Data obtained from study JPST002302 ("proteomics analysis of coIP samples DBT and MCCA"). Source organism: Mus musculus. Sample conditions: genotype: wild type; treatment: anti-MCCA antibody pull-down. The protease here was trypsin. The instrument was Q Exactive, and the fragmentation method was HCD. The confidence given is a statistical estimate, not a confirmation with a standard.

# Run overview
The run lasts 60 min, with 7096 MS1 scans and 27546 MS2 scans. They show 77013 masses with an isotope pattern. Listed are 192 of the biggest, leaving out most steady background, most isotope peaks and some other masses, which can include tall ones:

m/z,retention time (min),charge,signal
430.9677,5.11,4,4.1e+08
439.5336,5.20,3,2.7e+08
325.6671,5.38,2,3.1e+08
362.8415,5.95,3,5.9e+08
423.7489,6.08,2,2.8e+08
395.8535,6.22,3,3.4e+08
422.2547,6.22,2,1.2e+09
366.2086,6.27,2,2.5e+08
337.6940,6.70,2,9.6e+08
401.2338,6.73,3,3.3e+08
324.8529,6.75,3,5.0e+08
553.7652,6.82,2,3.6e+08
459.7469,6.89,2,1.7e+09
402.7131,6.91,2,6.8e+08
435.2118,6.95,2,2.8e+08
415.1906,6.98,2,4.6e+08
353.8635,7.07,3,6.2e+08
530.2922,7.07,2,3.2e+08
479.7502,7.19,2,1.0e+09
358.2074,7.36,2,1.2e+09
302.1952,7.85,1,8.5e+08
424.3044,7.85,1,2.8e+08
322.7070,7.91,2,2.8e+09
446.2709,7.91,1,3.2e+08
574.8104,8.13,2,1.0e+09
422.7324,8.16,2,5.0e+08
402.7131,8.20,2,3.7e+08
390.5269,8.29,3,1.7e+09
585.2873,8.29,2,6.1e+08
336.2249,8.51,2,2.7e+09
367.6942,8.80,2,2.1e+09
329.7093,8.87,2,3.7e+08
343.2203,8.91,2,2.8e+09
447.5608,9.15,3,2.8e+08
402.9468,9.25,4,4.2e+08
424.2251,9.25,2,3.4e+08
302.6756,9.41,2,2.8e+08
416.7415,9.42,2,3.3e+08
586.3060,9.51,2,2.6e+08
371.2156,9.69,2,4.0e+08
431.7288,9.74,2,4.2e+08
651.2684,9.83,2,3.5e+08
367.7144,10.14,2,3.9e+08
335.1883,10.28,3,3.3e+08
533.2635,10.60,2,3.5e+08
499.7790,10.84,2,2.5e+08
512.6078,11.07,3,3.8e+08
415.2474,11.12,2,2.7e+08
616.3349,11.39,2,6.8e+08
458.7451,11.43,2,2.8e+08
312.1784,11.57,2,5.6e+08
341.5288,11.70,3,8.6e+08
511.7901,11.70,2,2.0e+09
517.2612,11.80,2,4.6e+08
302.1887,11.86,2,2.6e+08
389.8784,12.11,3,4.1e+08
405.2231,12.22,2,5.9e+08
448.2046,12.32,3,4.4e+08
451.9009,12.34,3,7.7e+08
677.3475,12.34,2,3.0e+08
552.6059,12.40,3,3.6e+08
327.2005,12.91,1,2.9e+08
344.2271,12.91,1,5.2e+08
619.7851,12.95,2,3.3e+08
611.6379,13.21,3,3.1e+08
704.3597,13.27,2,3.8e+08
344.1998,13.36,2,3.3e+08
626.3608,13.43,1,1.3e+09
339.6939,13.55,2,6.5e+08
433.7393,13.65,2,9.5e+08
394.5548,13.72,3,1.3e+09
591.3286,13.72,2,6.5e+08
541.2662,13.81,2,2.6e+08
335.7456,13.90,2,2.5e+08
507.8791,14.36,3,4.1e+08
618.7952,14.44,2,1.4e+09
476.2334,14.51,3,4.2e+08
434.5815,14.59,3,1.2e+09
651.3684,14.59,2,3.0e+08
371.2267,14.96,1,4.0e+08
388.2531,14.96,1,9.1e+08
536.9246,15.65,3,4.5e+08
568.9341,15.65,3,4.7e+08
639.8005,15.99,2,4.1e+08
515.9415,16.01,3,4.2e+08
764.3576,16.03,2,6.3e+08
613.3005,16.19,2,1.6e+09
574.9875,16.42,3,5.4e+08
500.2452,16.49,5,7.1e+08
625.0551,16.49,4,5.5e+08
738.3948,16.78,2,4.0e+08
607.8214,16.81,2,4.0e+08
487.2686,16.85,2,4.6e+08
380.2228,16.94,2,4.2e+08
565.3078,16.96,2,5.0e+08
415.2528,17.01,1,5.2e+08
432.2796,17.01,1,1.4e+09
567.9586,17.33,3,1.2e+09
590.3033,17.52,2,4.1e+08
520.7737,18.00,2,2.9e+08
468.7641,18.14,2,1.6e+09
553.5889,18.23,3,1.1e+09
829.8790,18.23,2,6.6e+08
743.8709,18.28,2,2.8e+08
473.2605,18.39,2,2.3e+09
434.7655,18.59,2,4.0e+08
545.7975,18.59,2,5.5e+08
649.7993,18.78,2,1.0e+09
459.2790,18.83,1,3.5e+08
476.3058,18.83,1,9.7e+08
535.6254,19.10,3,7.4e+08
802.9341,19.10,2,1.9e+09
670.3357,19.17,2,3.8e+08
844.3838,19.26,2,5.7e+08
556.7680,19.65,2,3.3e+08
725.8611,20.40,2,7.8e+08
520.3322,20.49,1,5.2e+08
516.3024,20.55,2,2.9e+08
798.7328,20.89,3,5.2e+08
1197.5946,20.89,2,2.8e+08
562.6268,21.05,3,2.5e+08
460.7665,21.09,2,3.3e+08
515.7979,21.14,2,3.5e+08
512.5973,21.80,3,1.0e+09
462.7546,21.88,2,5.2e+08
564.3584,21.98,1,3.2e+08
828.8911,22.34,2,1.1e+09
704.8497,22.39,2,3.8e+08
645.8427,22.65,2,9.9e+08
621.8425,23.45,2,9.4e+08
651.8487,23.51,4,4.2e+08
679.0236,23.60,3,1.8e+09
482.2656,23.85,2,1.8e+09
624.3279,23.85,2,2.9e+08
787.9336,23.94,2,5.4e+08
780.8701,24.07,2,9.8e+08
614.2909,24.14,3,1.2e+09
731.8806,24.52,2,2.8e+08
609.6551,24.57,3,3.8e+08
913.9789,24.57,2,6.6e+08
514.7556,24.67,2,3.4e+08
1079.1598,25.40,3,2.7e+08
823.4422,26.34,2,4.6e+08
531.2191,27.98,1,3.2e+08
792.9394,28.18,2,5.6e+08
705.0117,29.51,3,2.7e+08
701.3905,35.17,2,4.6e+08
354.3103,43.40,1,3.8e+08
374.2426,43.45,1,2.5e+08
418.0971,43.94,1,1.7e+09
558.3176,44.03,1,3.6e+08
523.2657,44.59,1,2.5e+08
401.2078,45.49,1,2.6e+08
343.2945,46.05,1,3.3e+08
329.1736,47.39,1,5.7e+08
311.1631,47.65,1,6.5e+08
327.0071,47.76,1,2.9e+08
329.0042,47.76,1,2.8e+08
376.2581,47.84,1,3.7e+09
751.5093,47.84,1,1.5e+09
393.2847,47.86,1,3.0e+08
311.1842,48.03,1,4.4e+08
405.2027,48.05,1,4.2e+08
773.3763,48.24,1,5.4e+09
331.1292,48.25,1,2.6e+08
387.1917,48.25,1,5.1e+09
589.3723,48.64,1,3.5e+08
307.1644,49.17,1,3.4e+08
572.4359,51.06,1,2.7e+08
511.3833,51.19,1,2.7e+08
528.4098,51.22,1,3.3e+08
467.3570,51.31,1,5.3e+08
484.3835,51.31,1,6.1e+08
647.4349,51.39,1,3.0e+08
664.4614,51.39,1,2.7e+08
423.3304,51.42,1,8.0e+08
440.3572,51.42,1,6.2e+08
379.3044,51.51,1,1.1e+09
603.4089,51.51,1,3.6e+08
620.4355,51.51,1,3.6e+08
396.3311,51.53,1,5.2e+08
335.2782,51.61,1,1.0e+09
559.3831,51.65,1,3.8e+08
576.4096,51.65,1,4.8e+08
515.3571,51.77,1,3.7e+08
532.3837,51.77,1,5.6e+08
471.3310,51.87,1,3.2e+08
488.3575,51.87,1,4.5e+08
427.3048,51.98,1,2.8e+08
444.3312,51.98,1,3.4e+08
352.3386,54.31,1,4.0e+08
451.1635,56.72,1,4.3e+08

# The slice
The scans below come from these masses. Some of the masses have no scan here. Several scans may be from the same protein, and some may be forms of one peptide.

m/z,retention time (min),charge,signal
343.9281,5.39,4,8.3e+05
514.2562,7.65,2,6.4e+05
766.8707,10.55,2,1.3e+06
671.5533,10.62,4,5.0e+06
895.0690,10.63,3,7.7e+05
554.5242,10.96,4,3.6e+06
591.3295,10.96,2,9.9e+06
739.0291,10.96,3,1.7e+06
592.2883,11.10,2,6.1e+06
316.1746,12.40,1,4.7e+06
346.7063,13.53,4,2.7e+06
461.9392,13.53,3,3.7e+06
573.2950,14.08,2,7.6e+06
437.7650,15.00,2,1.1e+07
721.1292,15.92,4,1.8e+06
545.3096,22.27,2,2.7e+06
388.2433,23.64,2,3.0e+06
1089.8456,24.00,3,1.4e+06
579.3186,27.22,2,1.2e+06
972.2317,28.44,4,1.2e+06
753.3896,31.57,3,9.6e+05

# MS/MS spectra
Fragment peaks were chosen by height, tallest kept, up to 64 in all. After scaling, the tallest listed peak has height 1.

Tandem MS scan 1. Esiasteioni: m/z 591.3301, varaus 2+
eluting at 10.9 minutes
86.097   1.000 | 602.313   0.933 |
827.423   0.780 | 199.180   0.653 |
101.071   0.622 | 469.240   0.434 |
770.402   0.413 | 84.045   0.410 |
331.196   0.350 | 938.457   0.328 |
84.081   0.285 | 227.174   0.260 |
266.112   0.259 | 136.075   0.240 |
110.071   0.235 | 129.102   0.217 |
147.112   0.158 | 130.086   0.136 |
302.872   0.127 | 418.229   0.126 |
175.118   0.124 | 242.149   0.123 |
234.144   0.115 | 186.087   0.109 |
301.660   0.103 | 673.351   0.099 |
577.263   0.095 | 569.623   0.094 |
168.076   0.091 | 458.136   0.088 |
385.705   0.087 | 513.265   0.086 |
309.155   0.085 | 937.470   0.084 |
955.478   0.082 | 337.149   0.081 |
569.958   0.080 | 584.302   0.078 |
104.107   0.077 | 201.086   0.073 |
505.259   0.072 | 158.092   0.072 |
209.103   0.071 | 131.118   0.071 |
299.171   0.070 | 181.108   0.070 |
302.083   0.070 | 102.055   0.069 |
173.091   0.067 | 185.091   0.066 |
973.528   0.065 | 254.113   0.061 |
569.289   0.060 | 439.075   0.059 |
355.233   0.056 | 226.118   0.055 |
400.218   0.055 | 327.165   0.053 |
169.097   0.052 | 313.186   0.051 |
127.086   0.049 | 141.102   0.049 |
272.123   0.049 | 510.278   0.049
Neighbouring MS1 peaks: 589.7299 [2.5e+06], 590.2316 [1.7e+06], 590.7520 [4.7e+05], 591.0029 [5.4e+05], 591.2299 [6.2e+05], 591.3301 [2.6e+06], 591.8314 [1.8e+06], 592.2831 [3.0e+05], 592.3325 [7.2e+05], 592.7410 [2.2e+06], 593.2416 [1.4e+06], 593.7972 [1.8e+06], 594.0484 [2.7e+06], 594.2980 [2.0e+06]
Candidates:
- LLQGPAPSSPSK, probability 99%
Fragment ions:
147.112,y1
234.144,y2
331.196,y3
418.229,y4
505.259,y5
602.313,y6
301.660,y6 2+
673.351,y7
770.402,y8
385.705,y8 2+
827.423,y9
955.478,y10
227.174,b2
355.233,b3
129.102,y1-H2O
130.086,y1-NH3
313.186,y3-H2O
400.218,y4-H2O
584.302,y6-H2O
937.470,y10-H2O
938.457,y10-NH3
469.240,y10-H2O 2+
199.180,a2
141.102,int. PA-CO
158.092,int. QG-CO
169.097,int. PA
185.091,int. PS
186.087,int. QG
226.118,int. GPA
242.149,int. LQ
254.113,int. PSS-H2O
272.123,int. PSS
299.171,int. LQG
84.045,immonium Q-NH3
84.081,immonium K-NH3
86.097,immonium L/I
101.071,immonium Q

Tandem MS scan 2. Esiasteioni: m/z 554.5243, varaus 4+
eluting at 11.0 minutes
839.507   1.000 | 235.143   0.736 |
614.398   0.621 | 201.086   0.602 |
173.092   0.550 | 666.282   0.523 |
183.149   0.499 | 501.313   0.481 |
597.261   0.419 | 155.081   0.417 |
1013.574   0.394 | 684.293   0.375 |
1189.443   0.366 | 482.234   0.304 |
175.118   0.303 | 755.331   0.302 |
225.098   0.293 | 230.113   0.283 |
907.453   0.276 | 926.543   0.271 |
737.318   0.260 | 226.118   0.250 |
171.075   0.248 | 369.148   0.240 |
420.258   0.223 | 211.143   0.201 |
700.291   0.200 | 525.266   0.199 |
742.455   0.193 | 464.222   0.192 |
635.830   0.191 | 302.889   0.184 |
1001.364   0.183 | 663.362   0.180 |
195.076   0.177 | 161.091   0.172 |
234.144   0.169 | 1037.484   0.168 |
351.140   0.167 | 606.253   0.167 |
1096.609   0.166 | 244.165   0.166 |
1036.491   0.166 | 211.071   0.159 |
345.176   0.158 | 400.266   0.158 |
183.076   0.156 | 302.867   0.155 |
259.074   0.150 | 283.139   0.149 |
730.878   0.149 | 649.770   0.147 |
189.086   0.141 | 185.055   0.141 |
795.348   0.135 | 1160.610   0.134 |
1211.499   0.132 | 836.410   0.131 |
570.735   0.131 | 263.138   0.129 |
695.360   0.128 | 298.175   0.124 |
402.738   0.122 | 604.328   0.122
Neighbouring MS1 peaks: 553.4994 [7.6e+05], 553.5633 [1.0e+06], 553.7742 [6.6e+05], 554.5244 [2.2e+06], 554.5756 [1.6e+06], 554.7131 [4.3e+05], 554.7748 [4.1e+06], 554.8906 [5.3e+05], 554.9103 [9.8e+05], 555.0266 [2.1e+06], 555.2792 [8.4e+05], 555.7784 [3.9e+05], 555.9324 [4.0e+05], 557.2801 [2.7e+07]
Candidates:
- HSGSLDSAATQM(+15.99)SSPQLTRPK, probability 99%
Fragment ions:
244.165,y2
400.266,y3
501.313,y4
614.398,y5
742.455,y6
839.507,y7
420.258,y7 2+
926.543,y8
1013.574,y9
1160.610,y10
695.360,y12 2+
730.878,y13 2+
225.098,b2
369.148,b4
482.234,b5
597.261,b6
684.293,b7
755.331,b8
737.318,b15 2+
1096.609,y10-CH4SO
635.830,y11-H2O 2+
663.362,y12-CH4SO 2+
351.140,b4-H2O
464.222,b5-H2O
666.282,b7-H2O
155.081,int. AT-H2O
173.092,int. AT
226.118,int. PQ
230.113,int. TQ
345.176,int. SGSL

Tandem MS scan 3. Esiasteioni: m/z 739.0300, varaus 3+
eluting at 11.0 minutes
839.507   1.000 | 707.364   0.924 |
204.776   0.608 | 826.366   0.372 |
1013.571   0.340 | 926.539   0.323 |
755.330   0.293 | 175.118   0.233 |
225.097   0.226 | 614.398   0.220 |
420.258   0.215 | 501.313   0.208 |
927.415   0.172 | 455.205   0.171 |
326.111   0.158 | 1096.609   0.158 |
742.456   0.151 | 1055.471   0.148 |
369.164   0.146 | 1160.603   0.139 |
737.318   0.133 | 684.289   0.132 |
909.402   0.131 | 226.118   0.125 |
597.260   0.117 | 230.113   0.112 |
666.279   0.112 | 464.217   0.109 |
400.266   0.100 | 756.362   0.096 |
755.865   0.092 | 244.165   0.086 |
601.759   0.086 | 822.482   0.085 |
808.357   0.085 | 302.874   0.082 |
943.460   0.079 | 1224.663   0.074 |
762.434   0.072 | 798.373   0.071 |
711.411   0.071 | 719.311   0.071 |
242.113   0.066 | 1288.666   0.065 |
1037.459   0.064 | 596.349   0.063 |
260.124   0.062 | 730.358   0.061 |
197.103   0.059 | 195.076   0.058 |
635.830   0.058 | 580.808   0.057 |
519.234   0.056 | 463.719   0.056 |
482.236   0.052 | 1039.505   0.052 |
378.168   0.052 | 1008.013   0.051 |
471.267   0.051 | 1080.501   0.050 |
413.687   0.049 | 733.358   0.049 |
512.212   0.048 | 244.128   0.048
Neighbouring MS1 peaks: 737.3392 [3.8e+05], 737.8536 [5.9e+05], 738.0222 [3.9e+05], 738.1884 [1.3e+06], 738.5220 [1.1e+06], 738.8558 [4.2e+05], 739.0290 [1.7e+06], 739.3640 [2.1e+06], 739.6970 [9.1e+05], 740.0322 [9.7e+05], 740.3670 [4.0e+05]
The same neutral mass as scan 2, in a different charge state and at about the same time. The peaks in common include scan 2's y4, y5, y6, y7, y7 2+, y8, y9 and y10.
Candidates:
- HSGSLDSAATQM(+15.99)SSPQLTRPK, probability 99%
Fragment ions:
244.165,y2
400.266,y3
501.313,y4
614.398,y5
742.456,y6
839.507,y7
420.258,y7 2+
926.539,y8
1013.571,y9
1160.603,y10
580.808,y10 2+
1288.666,y11
1039.505,y20 2+
225.097,b2
482.236,b5
597.260,b6
684.289,b7
755.330,b8
378.168,b8 2+
826.366,b9
413.687,b9 2+
927.415,b10
1055.471,b11
601.759,b12 2+
737.318,b15 2+
822.482,y7-NH3
1096.609,y10-CH4SO
1224.663,y11-CH4SO
635.830,y11-H2O 2+
666.279,b7-H2O
369.164,b8-H2O 2+
808.357,b9-H2O
909.402,b10-H2O
455.205,b10-H2O 2+
1037.459,b11-H2O
519.234,b11-H2O 2+
197.103,a2
798.373,a9
733.358,precursor-NH3 3+
226.118,int. PQ
230.113,int. TQ
244.128,int. AAT
596.349,int. PQLTR

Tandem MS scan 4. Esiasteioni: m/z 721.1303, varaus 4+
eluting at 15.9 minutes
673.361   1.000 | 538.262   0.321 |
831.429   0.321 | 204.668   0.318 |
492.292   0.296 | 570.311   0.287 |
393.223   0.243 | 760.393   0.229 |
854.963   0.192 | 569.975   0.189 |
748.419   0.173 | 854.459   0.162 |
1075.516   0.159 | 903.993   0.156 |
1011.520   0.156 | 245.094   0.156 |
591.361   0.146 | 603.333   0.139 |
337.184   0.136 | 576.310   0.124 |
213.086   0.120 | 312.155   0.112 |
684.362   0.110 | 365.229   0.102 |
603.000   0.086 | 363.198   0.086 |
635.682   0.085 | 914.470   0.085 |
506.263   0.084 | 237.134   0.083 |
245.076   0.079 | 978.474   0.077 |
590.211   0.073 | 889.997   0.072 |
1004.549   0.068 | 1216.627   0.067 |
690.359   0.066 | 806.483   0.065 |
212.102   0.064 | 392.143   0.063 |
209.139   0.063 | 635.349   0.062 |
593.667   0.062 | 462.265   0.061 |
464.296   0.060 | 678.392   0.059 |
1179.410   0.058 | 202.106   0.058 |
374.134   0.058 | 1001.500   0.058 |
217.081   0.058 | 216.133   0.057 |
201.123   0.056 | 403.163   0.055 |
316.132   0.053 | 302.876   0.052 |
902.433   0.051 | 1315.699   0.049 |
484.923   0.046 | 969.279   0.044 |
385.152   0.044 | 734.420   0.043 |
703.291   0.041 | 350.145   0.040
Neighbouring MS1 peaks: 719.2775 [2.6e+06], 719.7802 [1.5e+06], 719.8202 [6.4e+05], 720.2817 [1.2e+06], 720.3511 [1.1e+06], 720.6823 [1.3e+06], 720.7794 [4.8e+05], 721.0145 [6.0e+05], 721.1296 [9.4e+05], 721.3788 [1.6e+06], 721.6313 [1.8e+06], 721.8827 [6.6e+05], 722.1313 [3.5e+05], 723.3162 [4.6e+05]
Candidates:
- AALHVVSKPVQEVHPDVPM(+15.99)ASPNVSTR, probability 99%
Fragment ions:
363.198,y3
462.265,y4
576.310,y5
673.361,y6
337.184,y6 2+
760.393,y7
831.429,y8
1075.516,y10
538.262,y10 2+
393.223,b4
492.292,b5
591.361,b6
678.392,b7
806.483,b8
748.419,b14 2+
854.459,b16 2+
569.975,b16 3+
903.993,b17 2+
603.000,b17 3+
635.349,b18 3+
684.362,b19 3+
914.470,y9-CH4SO
1011.520,y10-CH4SO
506.263,y10-CH4SO 2+
365.229,a4
464.296,a5
209.139,int. HV-CO
212.102,int. PN
213.086,int. PD
216.133,int. SK
237.134,int. HV
245.094,int. PM(+15.99)
312.155,int. PDV
316.132,int. PM(+15.99)A
350.145,int. HPD
403.163,int. PM(+15.99)AS
690.359,int. PVQEVH
570.311,b16 3+ isotope
603.333,b17 3+ isotope
635.682,b18 3+ isotope
854.963,b16 2+ isotope

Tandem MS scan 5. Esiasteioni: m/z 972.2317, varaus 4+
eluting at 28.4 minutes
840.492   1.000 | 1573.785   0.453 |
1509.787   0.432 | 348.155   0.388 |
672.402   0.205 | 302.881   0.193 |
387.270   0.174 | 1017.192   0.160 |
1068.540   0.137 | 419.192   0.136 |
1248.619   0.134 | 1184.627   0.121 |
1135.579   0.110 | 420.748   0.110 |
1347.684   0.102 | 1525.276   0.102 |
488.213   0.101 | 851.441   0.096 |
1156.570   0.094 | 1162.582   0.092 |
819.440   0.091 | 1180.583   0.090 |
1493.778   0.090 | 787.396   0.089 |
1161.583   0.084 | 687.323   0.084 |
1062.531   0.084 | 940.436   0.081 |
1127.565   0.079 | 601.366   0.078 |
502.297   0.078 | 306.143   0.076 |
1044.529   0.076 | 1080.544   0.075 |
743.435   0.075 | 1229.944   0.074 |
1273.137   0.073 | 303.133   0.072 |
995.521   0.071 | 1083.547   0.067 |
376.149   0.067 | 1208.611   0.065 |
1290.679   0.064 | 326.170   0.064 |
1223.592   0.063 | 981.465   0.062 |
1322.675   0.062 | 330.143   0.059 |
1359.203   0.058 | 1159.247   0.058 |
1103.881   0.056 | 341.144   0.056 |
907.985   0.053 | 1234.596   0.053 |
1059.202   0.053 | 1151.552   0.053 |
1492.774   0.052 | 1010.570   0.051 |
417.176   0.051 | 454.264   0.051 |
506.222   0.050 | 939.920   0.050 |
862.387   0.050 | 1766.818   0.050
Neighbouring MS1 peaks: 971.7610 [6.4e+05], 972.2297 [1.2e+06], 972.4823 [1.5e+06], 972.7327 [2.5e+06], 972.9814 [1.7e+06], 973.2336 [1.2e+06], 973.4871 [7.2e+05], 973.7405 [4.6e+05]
Candidates:
- AEFASAC(+57.02)TPGLHVDLSAAGSEIKPEVSSSM(+15.99)PAAVDVLR, probability 99%
Fragment ions:
387.270,y3
502.297,y4
601.366,y5
672.402,y6
743.435,y7
840.492,y8
420.748,y8 2+
1161.583,y11
1248.619,y12
1347.684,y13
1573.785,y15
787.396,y15 2+
851.441,y16 2+
907.985,y17 2+
1044.529,y20 2+
1273.137,y25 2+
1322.675,y26 2+
1103.881,y32 3+
1127.565,y33 3+
1156.570,y34 3+
348.155,b3
419.192,b4
506.222,b5
1184.627,y12-CH4SO
1509.787,y15-CH4SO
819.440,y16-CH4SO 2+
1290.679,y26-CH4SO 2+
330.143,b3-H2O
488.213,b5-H2O
306.143,int. FAS
326.170,int. PEV
454.264,int. KPEV
1162.582,y11 isotope

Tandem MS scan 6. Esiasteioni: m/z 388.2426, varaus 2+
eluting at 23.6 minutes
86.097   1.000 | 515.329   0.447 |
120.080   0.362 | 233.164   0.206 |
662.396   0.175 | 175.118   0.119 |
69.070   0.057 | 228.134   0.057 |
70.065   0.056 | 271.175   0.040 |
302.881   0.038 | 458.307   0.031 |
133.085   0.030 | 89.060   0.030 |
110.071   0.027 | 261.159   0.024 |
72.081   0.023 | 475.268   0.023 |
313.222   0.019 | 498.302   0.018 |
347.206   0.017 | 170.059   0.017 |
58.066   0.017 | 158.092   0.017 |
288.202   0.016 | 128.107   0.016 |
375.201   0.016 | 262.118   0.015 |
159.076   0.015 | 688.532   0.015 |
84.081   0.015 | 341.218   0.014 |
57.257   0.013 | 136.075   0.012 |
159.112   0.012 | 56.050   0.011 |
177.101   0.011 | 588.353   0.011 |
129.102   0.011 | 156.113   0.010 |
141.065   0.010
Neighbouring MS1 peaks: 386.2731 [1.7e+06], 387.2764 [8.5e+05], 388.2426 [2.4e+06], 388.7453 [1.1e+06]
Candidates:
- IFGGLIR, probability 99%
Fragment ions:
175.118,y1
288.202,y2
458.307,y4
515.329,y5
662.396,y6
261.159,b2
375.201,b4
158.092,y1-NH3
271.175,y2-NH3
498.302,y5-NH3
233.164,a2
347.206,a4
228.134,int. GGL
262.118,int. FGG
341.218,int. GGLI
86.097,immonium L/I
120.080,immonium F

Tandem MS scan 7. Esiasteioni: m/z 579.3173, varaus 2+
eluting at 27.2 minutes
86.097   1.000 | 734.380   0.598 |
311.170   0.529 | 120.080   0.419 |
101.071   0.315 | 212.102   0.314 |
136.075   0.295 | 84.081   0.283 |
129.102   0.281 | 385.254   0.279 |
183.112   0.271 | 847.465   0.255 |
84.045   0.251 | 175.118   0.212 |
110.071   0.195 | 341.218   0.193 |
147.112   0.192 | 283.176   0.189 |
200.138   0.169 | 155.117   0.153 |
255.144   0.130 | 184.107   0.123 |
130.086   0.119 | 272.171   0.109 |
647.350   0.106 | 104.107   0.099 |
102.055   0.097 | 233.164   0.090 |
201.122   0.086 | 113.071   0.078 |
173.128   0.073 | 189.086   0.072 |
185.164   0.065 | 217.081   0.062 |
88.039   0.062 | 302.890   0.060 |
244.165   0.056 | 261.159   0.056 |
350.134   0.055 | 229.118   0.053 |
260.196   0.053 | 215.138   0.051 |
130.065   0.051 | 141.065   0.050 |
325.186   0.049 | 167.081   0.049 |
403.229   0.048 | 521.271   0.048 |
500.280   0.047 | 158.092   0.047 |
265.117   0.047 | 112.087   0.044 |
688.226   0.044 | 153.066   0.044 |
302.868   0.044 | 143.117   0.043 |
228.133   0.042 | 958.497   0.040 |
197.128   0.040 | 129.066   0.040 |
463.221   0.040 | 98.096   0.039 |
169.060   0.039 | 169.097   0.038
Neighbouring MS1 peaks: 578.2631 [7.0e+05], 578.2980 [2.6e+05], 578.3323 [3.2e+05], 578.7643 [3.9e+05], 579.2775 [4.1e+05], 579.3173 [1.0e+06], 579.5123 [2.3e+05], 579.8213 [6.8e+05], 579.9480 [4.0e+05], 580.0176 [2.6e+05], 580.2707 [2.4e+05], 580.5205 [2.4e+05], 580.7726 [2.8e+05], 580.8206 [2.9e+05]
Candidates:
- (+26.02)-VGQISFDLPR, probability 90%
Fragment ions:
175.118,y1
272.171,y2
385.254,y3
500.280,y4
647.350,y5
734.380,y6
847.465,y7
183.112,b2
311.170,b3
158.092,y1-NH3
255.144,y2-NH3
958.497,y8-NH3
98.096,a1
155.117,a2
283.176,a3
173.128,int. IS-CO
201.122,int. IS
229.118,int. DL
350.134,int. SFD
84.045,immonium Q-NH3
86.097,immonium L/I
88.039,immonium D
101.071,immonium Q
112.087,immonium R-NH3
120.080,immonium F

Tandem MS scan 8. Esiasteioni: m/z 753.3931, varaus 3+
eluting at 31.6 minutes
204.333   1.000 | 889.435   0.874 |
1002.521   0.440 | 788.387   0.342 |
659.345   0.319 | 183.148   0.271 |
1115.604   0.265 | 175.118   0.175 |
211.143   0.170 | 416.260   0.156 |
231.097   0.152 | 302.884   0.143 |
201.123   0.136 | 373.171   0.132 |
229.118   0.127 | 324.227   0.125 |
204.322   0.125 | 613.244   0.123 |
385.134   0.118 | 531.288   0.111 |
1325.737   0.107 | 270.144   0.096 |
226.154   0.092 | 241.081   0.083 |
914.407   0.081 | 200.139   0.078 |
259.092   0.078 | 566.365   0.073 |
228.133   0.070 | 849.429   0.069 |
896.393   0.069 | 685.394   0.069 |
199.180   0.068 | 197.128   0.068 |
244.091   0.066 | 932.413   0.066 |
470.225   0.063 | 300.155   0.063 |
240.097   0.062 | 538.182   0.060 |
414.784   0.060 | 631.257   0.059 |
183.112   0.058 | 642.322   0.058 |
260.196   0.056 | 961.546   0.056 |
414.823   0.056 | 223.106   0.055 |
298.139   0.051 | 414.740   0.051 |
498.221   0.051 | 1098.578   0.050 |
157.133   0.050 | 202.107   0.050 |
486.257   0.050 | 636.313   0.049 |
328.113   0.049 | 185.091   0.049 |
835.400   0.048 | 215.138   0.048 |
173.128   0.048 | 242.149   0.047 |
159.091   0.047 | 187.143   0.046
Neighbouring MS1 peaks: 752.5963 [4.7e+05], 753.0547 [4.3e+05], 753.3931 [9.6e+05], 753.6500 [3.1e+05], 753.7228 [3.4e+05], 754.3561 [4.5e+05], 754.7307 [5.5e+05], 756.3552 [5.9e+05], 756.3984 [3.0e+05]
Candidates:
- EESGLDLSTPILITEQDQIR selected as M+1, probability 99%
Fragment ions:
175.118,y1
416.260,y3
531.288,y4
659.345,y5
788.387,y6
889.435,y7
1002.521,y8
1115.604,y9
1325.737,y11
259.092,b2
631.257,b6
932.413,b9
642.322,y5-NH3
1098.578,y9-NH3
241.081,b2-H2O
328.113,b3-H2O
385.134,b4-H2O
498.221,b5-H2O
613.244,b6-H2O
914.407,b9-H2O
231.097,a2
173.128,int. LS-CO
183.112,int. LS-H2O
183.148,int. PI-CO
187.143,int. IT-CO
197.128,int. IT-H2O
201.123,int. LS
211.143,int. PI
215.138,int. IT
229.118,int. LD
242.149,int. QI
244.091,int. QD
324.227,int. PIL
373.171,int. SGLD

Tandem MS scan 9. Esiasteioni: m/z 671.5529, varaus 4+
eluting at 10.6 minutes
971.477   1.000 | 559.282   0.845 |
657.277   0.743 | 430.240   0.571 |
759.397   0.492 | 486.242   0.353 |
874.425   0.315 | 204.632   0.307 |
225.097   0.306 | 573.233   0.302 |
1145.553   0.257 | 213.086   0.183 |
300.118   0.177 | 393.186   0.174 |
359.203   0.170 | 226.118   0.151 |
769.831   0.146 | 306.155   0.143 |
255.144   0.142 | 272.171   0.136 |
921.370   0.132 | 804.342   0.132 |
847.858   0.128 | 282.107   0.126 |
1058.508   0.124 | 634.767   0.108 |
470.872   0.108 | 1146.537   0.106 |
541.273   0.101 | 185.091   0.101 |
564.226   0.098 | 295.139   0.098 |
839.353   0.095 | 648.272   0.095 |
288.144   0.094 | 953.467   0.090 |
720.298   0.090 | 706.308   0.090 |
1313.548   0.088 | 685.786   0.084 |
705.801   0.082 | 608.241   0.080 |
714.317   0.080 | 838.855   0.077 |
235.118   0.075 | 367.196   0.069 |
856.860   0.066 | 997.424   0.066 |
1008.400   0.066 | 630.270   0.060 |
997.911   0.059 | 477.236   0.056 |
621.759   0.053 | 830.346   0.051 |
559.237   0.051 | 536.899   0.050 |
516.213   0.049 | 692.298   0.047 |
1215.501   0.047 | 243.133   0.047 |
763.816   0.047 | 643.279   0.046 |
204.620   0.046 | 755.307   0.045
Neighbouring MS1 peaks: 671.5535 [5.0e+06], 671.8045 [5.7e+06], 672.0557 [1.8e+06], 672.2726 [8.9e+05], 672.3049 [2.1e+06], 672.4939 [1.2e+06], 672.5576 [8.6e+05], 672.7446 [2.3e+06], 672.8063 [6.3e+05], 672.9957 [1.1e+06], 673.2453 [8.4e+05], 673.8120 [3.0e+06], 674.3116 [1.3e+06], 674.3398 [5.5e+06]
Candidates:
- APHSPESPGHSDNPQSSPDSLEASPR, probability 99%
Fragment ions:
272.171,y2
359.203,y3
430.240,y4
559.282,y5
759.397,y7
874.425,y8
971.477,y9
486.242,y9 2+
1058.508,y10
306.155,b3
393.186,b4
706.308,b7
1313.548,b13
657.277,b13 2+
705.801,b14 2+
470.872,b14 3+
769.831,b15 2+
856.860,b17 2+
255.144,y2-NH3
541.273,y5-H2O
953.467,y9-H2O
477.236,y9-H2O 2+
288.144,b3-H2O
648.272,b13-H2O 2+
804.342,b16-H2O 2+
847.858,b17-H2O 2+
997.424,b20-H2O 2+
997.911,b20-NH3 2+
185.091,int. SP
213.086,int. PD
225.097,int. HS
226.118,int. PQ
235.118,int. PH
243.133,int. LE
282.107,int. SPD-H2O
300.118,int. SPD
608.241,int. PGHSDN

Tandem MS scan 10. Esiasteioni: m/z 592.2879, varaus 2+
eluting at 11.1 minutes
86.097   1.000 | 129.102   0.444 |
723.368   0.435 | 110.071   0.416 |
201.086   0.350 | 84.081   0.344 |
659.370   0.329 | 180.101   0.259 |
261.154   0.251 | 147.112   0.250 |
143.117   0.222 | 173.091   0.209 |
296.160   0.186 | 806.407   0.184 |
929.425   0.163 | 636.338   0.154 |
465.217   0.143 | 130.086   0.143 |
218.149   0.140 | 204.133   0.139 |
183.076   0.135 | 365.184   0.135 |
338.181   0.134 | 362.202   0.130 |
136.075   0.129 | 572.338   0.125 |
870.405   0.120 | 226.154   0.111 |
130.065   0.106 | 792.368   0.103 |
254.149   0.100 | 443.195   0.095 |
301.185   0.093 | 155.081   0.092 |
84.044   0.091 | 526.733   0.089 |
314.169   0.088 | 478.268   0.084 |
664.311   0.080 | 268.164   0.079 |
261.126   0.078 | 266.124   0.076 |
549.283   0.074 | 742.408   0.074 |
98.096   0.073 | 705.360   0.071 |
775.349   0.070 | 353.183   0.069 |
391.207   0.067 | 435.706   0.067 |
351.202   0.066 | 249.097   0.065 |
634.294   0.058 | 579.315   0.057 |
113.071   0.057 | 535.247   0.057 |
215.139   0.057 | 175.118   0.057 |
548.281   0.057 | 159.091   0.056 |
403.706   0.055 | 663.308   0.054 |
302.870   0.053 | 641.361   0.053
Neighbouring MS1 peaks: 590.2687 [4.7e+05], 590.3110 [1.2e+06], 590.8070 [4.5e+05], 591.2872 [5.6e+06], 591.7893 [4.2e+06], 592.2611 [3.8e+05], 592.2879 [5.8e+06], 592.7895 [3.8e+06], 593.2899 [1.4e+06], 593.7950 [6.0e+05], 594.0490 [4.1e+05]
Candidates:
- EALM(+15.99)SGTLM(+15.99)AK, probability 99%
Fragment ions:
147.112,y1
218.149,y2
365.184,y3
478.268,y4
579.315,y5
636.338,y6
723.368,y7
870.405,y8
435.706,y8 2+
201.086,b2
314.169,b3
129.102,y1-H2O
130.086,y1-NH3
301.185,y3-CH4SO
572.338,y6-CH4SO
659.370,y7-CH4SO
705.360,y7-H2O
353.183,y7-H2O 2+
806.407,y8-CH4SO
403.706,y8-CH4SO 2+
183.076,b2-H2O
296.160,b3-H2O
443.195,b4-H2O
173.091,a2
215.139,int. TL
261.126,int. LM(+15.99)
84.044,immonium E-H2O
84.081,immonium K-NH3
86.097,immonium L/I

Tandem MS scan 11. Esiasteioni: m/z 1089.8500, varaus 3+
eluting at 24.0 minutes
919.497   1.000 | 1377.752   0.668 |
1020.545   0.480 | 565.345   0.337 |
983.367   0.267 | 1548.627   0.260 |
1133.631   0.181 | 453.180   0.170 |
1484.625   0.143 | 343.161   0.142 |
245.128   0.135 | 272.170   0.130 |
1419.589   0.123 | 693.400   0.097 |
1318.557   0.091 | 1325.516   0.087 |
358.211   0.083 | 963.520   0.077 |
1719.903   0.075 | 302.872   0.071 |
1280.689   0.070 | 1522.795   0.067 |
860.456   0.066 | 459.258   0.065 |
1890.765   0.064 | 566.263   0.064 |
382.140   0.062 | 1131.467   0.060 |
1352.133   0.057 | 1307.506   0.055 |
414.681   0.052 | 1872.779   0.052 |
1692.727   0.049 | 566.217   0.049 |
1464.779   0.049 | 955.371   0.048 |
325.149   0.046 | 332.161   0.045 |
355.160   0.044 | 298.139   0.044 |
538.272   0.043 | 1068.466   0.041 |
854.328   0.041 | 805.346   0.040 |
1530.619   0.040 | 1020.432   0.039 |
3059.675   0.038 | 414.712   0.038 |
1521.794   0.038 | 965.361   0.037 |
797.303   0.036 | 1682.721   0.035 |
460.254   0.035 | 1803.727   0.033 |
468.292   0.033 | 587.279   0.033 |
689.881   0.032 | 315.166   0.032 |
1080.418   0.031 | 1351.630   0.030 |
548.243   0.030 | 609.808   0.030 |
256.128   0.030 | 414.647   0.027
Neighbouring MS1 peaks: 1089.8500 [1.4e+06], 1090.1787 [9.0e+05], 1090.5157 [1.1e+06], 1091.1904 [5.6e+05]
Candidates:
- FSM(+15.99)AIPSHEDSGSGEPTGSPFLTPEQPPVPR, probability 99%
Fragment ions:
272.170,y2
468.292,y4
565.345,y5
693.400,y6
919.497,y8
460.254,y8 2+
1020.545,y9
1133.631,y10
1280.689,y11
1377.752,y12
1464.779,y13
1521.794,y14
1719.903,y16
860.456,y16 2+
1351.630,y26 2+
382.140,b3
453.180,b4
566.263,b5
1131.467,b10
1419.589,b14
1548.627,b15
1803.727,b18
1890.765,b19
548.243,b5-H2O
1484.625,b15-CH4SO
1530.619,b15-H2O
1682.721,b17-CH4SO
1872.779,b19-H2O
538.272,a5
245.128,int. PF
256.128,int. PTG
332.161,int. M(+15.99)AI
343.161,int. PTGS
355.160,int. PEQ
358.211,int. PFL
459.258,int. PFLT
566.217,int. PSHED
587.279,int. PTGSPF
1352.133,y26 2+ isotope
1522.795,y14 isotope

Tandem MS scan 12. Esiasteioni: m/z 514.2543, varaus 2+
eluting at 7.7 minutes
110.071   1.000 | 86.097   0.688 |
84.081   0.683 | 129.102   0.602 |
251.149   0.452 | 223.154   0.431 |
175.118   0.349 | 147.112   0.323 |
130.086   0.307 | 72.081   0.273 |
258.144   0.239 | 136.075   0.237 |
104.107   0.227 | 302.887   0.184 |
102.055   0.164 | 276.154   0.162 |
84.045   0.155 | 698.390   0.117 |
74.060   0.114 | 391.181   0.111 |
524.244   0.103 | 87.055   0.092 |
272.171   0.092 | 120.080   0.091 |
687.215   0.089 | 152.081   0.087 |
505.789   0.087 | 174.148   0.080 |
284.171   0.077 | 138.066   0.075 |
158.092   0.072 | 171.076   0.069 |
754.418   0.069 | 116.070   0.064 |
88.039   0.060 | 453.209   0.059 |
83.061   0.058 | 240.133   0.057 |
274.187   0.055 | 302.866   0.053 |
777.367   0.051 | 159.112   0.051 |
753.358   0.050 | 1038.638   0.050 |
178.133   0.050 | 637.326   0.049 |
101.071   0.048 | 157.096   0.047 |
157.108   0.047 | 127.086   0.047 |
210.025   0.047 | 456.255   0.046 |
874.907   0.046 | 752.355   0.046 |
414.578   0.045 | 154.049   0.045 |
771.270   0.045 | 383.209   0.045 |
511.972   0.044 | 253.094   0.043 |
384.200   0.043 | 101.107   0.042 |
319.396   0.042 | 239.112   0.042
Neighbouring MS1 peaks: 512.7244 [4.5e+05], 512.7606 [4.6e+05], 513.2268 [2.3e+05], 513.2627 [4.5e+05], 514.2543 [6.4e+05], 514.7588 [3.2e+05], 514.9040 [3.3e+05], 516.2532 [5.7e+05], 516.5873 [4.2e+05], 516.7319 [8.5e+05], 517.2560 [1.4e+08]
Candidates:
- HLSDAIN(+0.98)EK, probability 99%
Fragment ions:
147.112,y1
276.154,y2
391.181,y3
777.367,y7
251.149,b2
453.209,b4
524.244,b5
637.326,b6
752.355,b7
129.102,y1-H2O
130.086,y1-NH3
258.144,y2-H2O
223.154,a2
84.045,immonium E-H2O
84.081,immonium K-NH3
86.097,immonium L/I
88.039,immonium D
101.107,immonium K
102.055,immonium E
110.071,immonium H

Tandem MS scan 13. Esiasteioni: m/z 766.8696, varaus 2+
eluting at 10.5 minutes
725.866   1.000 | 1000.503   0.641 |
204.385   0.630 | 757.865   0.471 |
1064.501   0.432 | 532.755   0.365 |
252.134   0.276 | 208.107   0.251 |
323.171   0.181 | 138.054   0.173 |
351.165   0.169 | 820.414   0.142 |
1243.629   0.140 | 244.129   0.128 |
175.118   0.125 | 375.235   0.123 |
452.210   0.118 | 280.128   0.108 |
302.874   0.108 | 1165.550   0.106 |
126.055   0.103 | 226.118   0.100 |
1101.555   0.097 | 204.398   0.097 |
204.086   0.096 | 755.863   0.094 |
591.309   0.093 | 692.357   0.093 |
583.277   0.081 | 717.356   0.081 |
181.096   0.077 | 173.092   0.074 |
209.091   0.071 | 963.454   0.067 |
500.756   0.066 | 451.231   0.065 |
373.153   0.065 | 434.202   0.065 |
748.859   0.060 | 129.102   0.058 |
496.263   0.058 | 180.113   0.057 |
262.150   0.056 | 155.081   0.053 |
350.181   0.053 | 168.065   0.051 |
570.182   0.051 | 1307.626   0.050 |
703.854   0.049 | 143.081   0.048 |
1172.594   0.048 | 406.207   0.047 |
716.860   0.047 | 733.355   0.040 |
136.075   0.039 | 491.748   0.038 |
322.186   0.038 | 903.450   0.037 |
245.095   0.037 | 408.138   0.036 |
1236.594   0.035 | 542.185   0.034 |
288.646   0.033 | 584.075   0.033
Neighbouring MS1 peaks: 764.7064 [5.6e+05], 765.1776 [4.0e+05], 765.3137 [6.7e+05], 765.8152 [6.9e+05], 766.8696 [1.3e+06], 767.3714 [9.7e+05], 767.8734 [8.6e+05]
Candidates:
- QPAATPM(+15.99)QTSELSR, probability 99%
Fragment ions:
175.118,y1
262.150,y2
375.235,y3
591.309,y5
692.357,y6
820.414,y7
1064.501,y9
532.755,y9 2+
1165.550,y10
583.277,y10 2+
1236.594,y11
1307.626,y12
226.118,b2
903.450,y8-CH4SO
1000.503,y9-CH4SO
500.756,y9-CH4SO 2+
1101.555,y10-CH4SO
1172.594,y11-CH4SO
1243.629,y12-CH4SO
208.107,b2-H2O
209.091,b2-NH3
280.128,b3-NH3
350.181,b4-H2O
351.165,b4-NH3
451.231,b5-H2O
452.210,b5-NH3
757.865,precursor-H2O 2+
244.129,int. AAT
373.153,int. PM(+15.99)Q

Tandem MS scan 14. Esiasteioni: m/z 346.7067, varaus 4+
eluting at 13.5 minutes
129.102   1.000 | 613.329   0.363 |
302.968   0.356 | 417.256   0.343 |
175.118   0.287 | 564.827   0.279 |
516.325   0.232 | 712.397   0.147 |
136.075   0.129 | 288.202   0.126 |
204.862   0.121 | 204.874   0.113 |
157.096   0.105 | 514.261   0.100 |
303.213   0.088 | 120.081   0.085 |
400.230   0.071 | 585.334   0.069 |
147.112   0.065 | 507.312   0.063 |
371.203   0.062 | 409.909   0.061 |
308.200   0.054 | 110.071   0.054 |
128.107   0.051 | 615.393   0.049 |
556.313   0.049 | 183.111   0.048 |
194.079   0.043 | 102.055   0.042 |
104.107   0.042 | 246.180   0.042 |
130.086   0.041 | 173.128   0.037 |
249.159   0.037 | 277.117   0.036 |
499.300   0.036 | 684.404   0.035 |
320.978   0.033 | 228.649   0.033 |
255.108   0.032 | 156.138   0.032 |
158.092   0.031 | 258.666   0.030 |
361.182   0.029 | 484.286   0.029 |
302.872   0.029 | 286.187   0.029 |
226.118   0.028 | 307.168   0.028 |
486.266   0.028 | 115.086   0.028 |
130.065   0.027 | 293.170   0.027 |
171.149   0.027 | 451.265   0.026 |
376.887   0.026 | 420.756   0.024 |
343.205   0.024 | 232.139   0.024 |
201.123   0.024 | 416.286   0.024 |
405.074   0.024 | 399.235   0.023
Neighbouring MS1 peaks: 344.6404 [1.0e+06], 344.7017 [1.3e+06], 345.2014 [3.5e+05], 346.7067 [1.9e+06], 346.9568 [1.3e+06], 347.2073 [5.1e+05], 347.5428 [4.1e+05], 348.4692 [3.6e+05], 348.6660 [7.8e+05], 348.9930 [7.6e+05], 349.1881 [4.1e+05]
Candidates:
- GVVDRLEVVNKR, probability 99%
Fragment ions:
175.118,y1
303.213,y2
417.256,y3
516.325,y4
258.666,y4 2+
615.393,y5
308.200,y5 2+
507.312,y8 2+
564.827,y9 2+
376.887,y9 3+
409.909,y10 3+
157.096,b2
158.092,y1-NH3
286.187,y2-NH3
400.230,y3-NH3
499.300,y4-NH3
556.313,y9-NH3 2+
129.102,a2
371.203,int. VDR
399.235,int. RLE
484.286,int. VDRL
514.261,int. DRLE
102.055,immonium E

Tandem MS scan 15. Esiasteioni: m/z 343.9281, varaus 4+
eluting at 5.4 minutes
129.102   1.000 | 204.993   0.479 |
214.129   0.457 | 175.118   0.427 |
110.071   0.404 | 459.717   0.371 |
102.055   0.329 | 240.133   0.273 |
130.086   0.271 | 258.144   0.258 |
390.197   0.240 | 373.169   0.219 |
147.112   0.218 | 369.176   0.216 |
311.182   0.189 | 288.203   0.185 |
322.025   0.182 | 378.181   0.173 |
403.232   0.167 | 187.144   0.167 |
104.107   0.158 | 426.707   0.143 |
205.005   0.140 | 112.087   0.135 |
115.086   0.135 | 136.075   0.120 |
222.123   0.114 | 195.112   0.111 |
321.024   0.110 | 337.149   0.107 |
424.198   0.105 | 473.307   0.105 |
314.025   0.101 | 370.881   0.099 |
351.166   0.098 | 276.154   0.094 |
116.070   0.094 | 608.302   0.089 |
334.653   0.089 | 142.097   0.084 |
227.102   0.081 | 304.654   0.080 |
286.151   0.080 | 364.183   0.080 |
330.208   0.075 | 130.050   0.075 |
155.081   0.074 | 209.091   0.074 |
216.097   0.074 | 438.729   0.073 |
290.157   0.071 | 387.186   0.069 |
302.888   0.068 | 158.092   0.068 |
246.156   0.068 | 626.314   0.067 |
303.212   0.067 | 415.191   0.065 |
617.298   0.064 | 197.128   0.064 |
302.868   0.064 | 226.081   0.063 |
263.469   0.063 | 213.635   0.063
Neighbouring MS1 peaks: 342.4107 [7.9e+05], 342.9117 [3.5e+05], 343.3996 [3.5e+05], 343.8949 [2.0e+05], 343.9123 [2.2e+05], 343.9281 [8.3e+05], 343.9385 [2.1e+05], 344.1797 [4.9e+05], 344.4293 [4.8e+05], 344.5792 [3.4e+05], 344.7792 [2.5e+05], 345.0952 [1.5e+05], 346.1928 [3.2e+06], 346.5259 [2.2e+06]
Candidates:
- EKEKEEPLNEK, probability 99%
Fragment ions:
147.112,y1
276.154,y2
390.197,y3
258.144,b2
387.186,b3
129.102,y1-H2O
130.086,y1-NH3
373.169,y3-NH3
240.133,b2-H2O
369.176,b3-H2O
626.314,b5-H2O
378.181,b6-H2O 2+
426.707,b7-H2O 2+
102.055,a1

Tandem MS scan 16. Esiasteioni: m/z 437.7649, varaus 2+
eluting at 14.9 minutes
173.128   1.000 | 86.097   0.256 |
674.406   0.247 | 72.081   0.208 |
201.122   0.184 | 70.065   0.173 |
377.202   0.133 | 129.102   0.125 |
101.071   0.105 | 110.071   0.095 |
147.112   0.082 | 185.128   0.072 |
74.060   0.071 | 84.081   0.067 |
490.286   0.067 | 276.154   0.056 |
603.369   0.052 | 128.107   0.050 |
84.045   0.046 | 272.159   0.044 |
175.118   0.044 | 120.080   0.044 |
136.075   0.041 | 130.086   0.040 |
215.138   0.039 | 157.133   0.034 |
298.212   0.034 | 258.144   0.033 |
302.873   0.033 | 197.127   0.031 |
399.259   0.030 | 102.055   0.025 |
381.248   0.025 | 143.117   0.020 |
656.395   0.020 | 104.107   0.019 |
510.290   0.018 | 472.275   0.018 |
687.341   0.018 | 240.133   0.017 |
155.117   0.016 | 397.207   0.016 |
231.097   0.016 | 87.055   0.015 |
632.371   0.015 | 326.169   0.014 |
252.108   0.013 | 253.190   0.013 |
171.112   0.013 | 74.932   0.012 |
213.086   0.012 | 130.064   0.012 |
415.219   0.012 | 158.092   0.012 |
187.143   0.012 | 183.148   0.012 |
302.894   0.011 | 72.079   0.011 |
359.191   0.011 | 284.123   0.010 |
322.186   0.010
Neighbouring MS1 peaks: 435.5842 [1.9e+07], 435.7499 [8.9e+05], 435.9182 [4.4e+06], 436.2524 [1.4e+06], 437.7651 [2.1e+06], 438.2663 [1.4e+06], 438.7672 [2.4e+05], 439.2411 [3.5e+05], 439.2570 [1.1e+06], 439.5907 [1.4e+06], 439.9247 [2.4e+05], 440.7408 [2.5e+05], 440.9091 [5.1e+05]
Candidates:
- TVALLTEK, probability 99%
Fragment ions:
147.112,y1
276.154,y2
377.202,y3
490.286,y4
603.369,y5
674.406,y6
201.122,b2
272.159,b3
129.102,y1-H2O
130.086,y1-NH3
258.144,y2-H2O
359.191,y3-H2O
472.275,y4-H2O
656.395,y6-H2O
74.060,a1
173.128,a2
143.117,int. VA-CO
157.133,int. AL-CO
171.112,int. VA
185.128,int. AL
187.143,int. LT-CO
197.127,int. LT-H2O
213.086,int. TE-H2O
215.138,int. LT
231.097,int. TE
298.212,int. ALL
399.259,int. ALLT
72.081,immonium V
84.045,immonium E-H2O
84.081,immonium K-NH3
86.097,immonium L/I
102.055,immonium E

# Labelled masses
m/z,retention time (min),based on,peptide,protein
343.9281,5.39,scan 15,EKEKEEPLNEK,Afg3l2
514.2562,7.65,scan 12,HLSDAIN(+0.98)EK,Afg3l2
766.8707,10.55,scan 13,QPAATPM(+15.99)QTSELSR,Perm1
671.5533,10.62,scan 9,APHSPESPGHSDNPQSSPDSLEASPR,Perm1
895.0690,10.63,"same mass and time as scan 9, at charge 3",APHSPESPGHSDNPQSSPDSLEASPR,Perm1
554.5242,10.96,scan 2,HSGSLDSAATQM(+15.99)SSPQLTRPK,Perm1
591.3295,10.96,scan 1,LLQGPAPSSPSK,Perm1
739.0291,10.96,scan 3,HSGSLDSAATQM(+15.99)SSPQLTRPK,Perm1
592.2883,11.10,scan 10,EALM(+15.99)SGTLM(+15.99)AK,Perm1
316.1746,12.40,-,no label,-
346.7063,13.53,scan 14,GVVDRLEVVNKR,Afg3l2
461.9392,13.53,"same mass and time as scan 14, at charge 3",GVVDRLEVVNKR,Afg3l2
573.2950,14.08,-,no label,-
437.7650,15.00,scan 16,TVALLTEK,Afg3l2
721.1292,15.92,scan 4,AALHVVSKPVQEVHPDVPM(+15.99)ASPNVSTR,Perm1
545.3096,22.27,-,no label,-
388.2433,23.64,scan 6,IFGGLIR,Slc4a1
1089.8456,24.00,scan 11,FSM(+15.99)AIPSHEDSGSGEPTGSPFLTPEQPPVPR,Perm1
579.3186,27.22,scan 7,(+26.02)-VGQISFDLPR,Afg3l2
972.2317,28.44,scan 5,AEFASAC(+57.02)TPGLHVDLSAAGSEIKPEVSSSM(+15.99)PAAVDVLR,Perm1
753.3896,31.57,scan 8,EESGLDLSTPILITEQDQIR selected as M+1,Perm1

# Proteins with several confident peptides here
- Scans 1, 2, 3, 4, 5, 8, 9, 10, 11 and 13: 9 peptides of PGC-1 and ERR-induced regulator in muscle protein 1 (Perm1, Q149B8). These scans cover residues 141-178, 195-226, 245-264, 269-295, 398-435, 512-542 and 690-703 of its 807 residues.
- Scans 7, 12, 14, 15 and 16: 5 peptides of Mitochondrial inner membrane m-AAA protease component AFG3L2 (Afg3l2, Q8JZQ2). These scans cover residues 182-193, 534-542, 669-678, 711-718 and 789-799 of its 802 residues.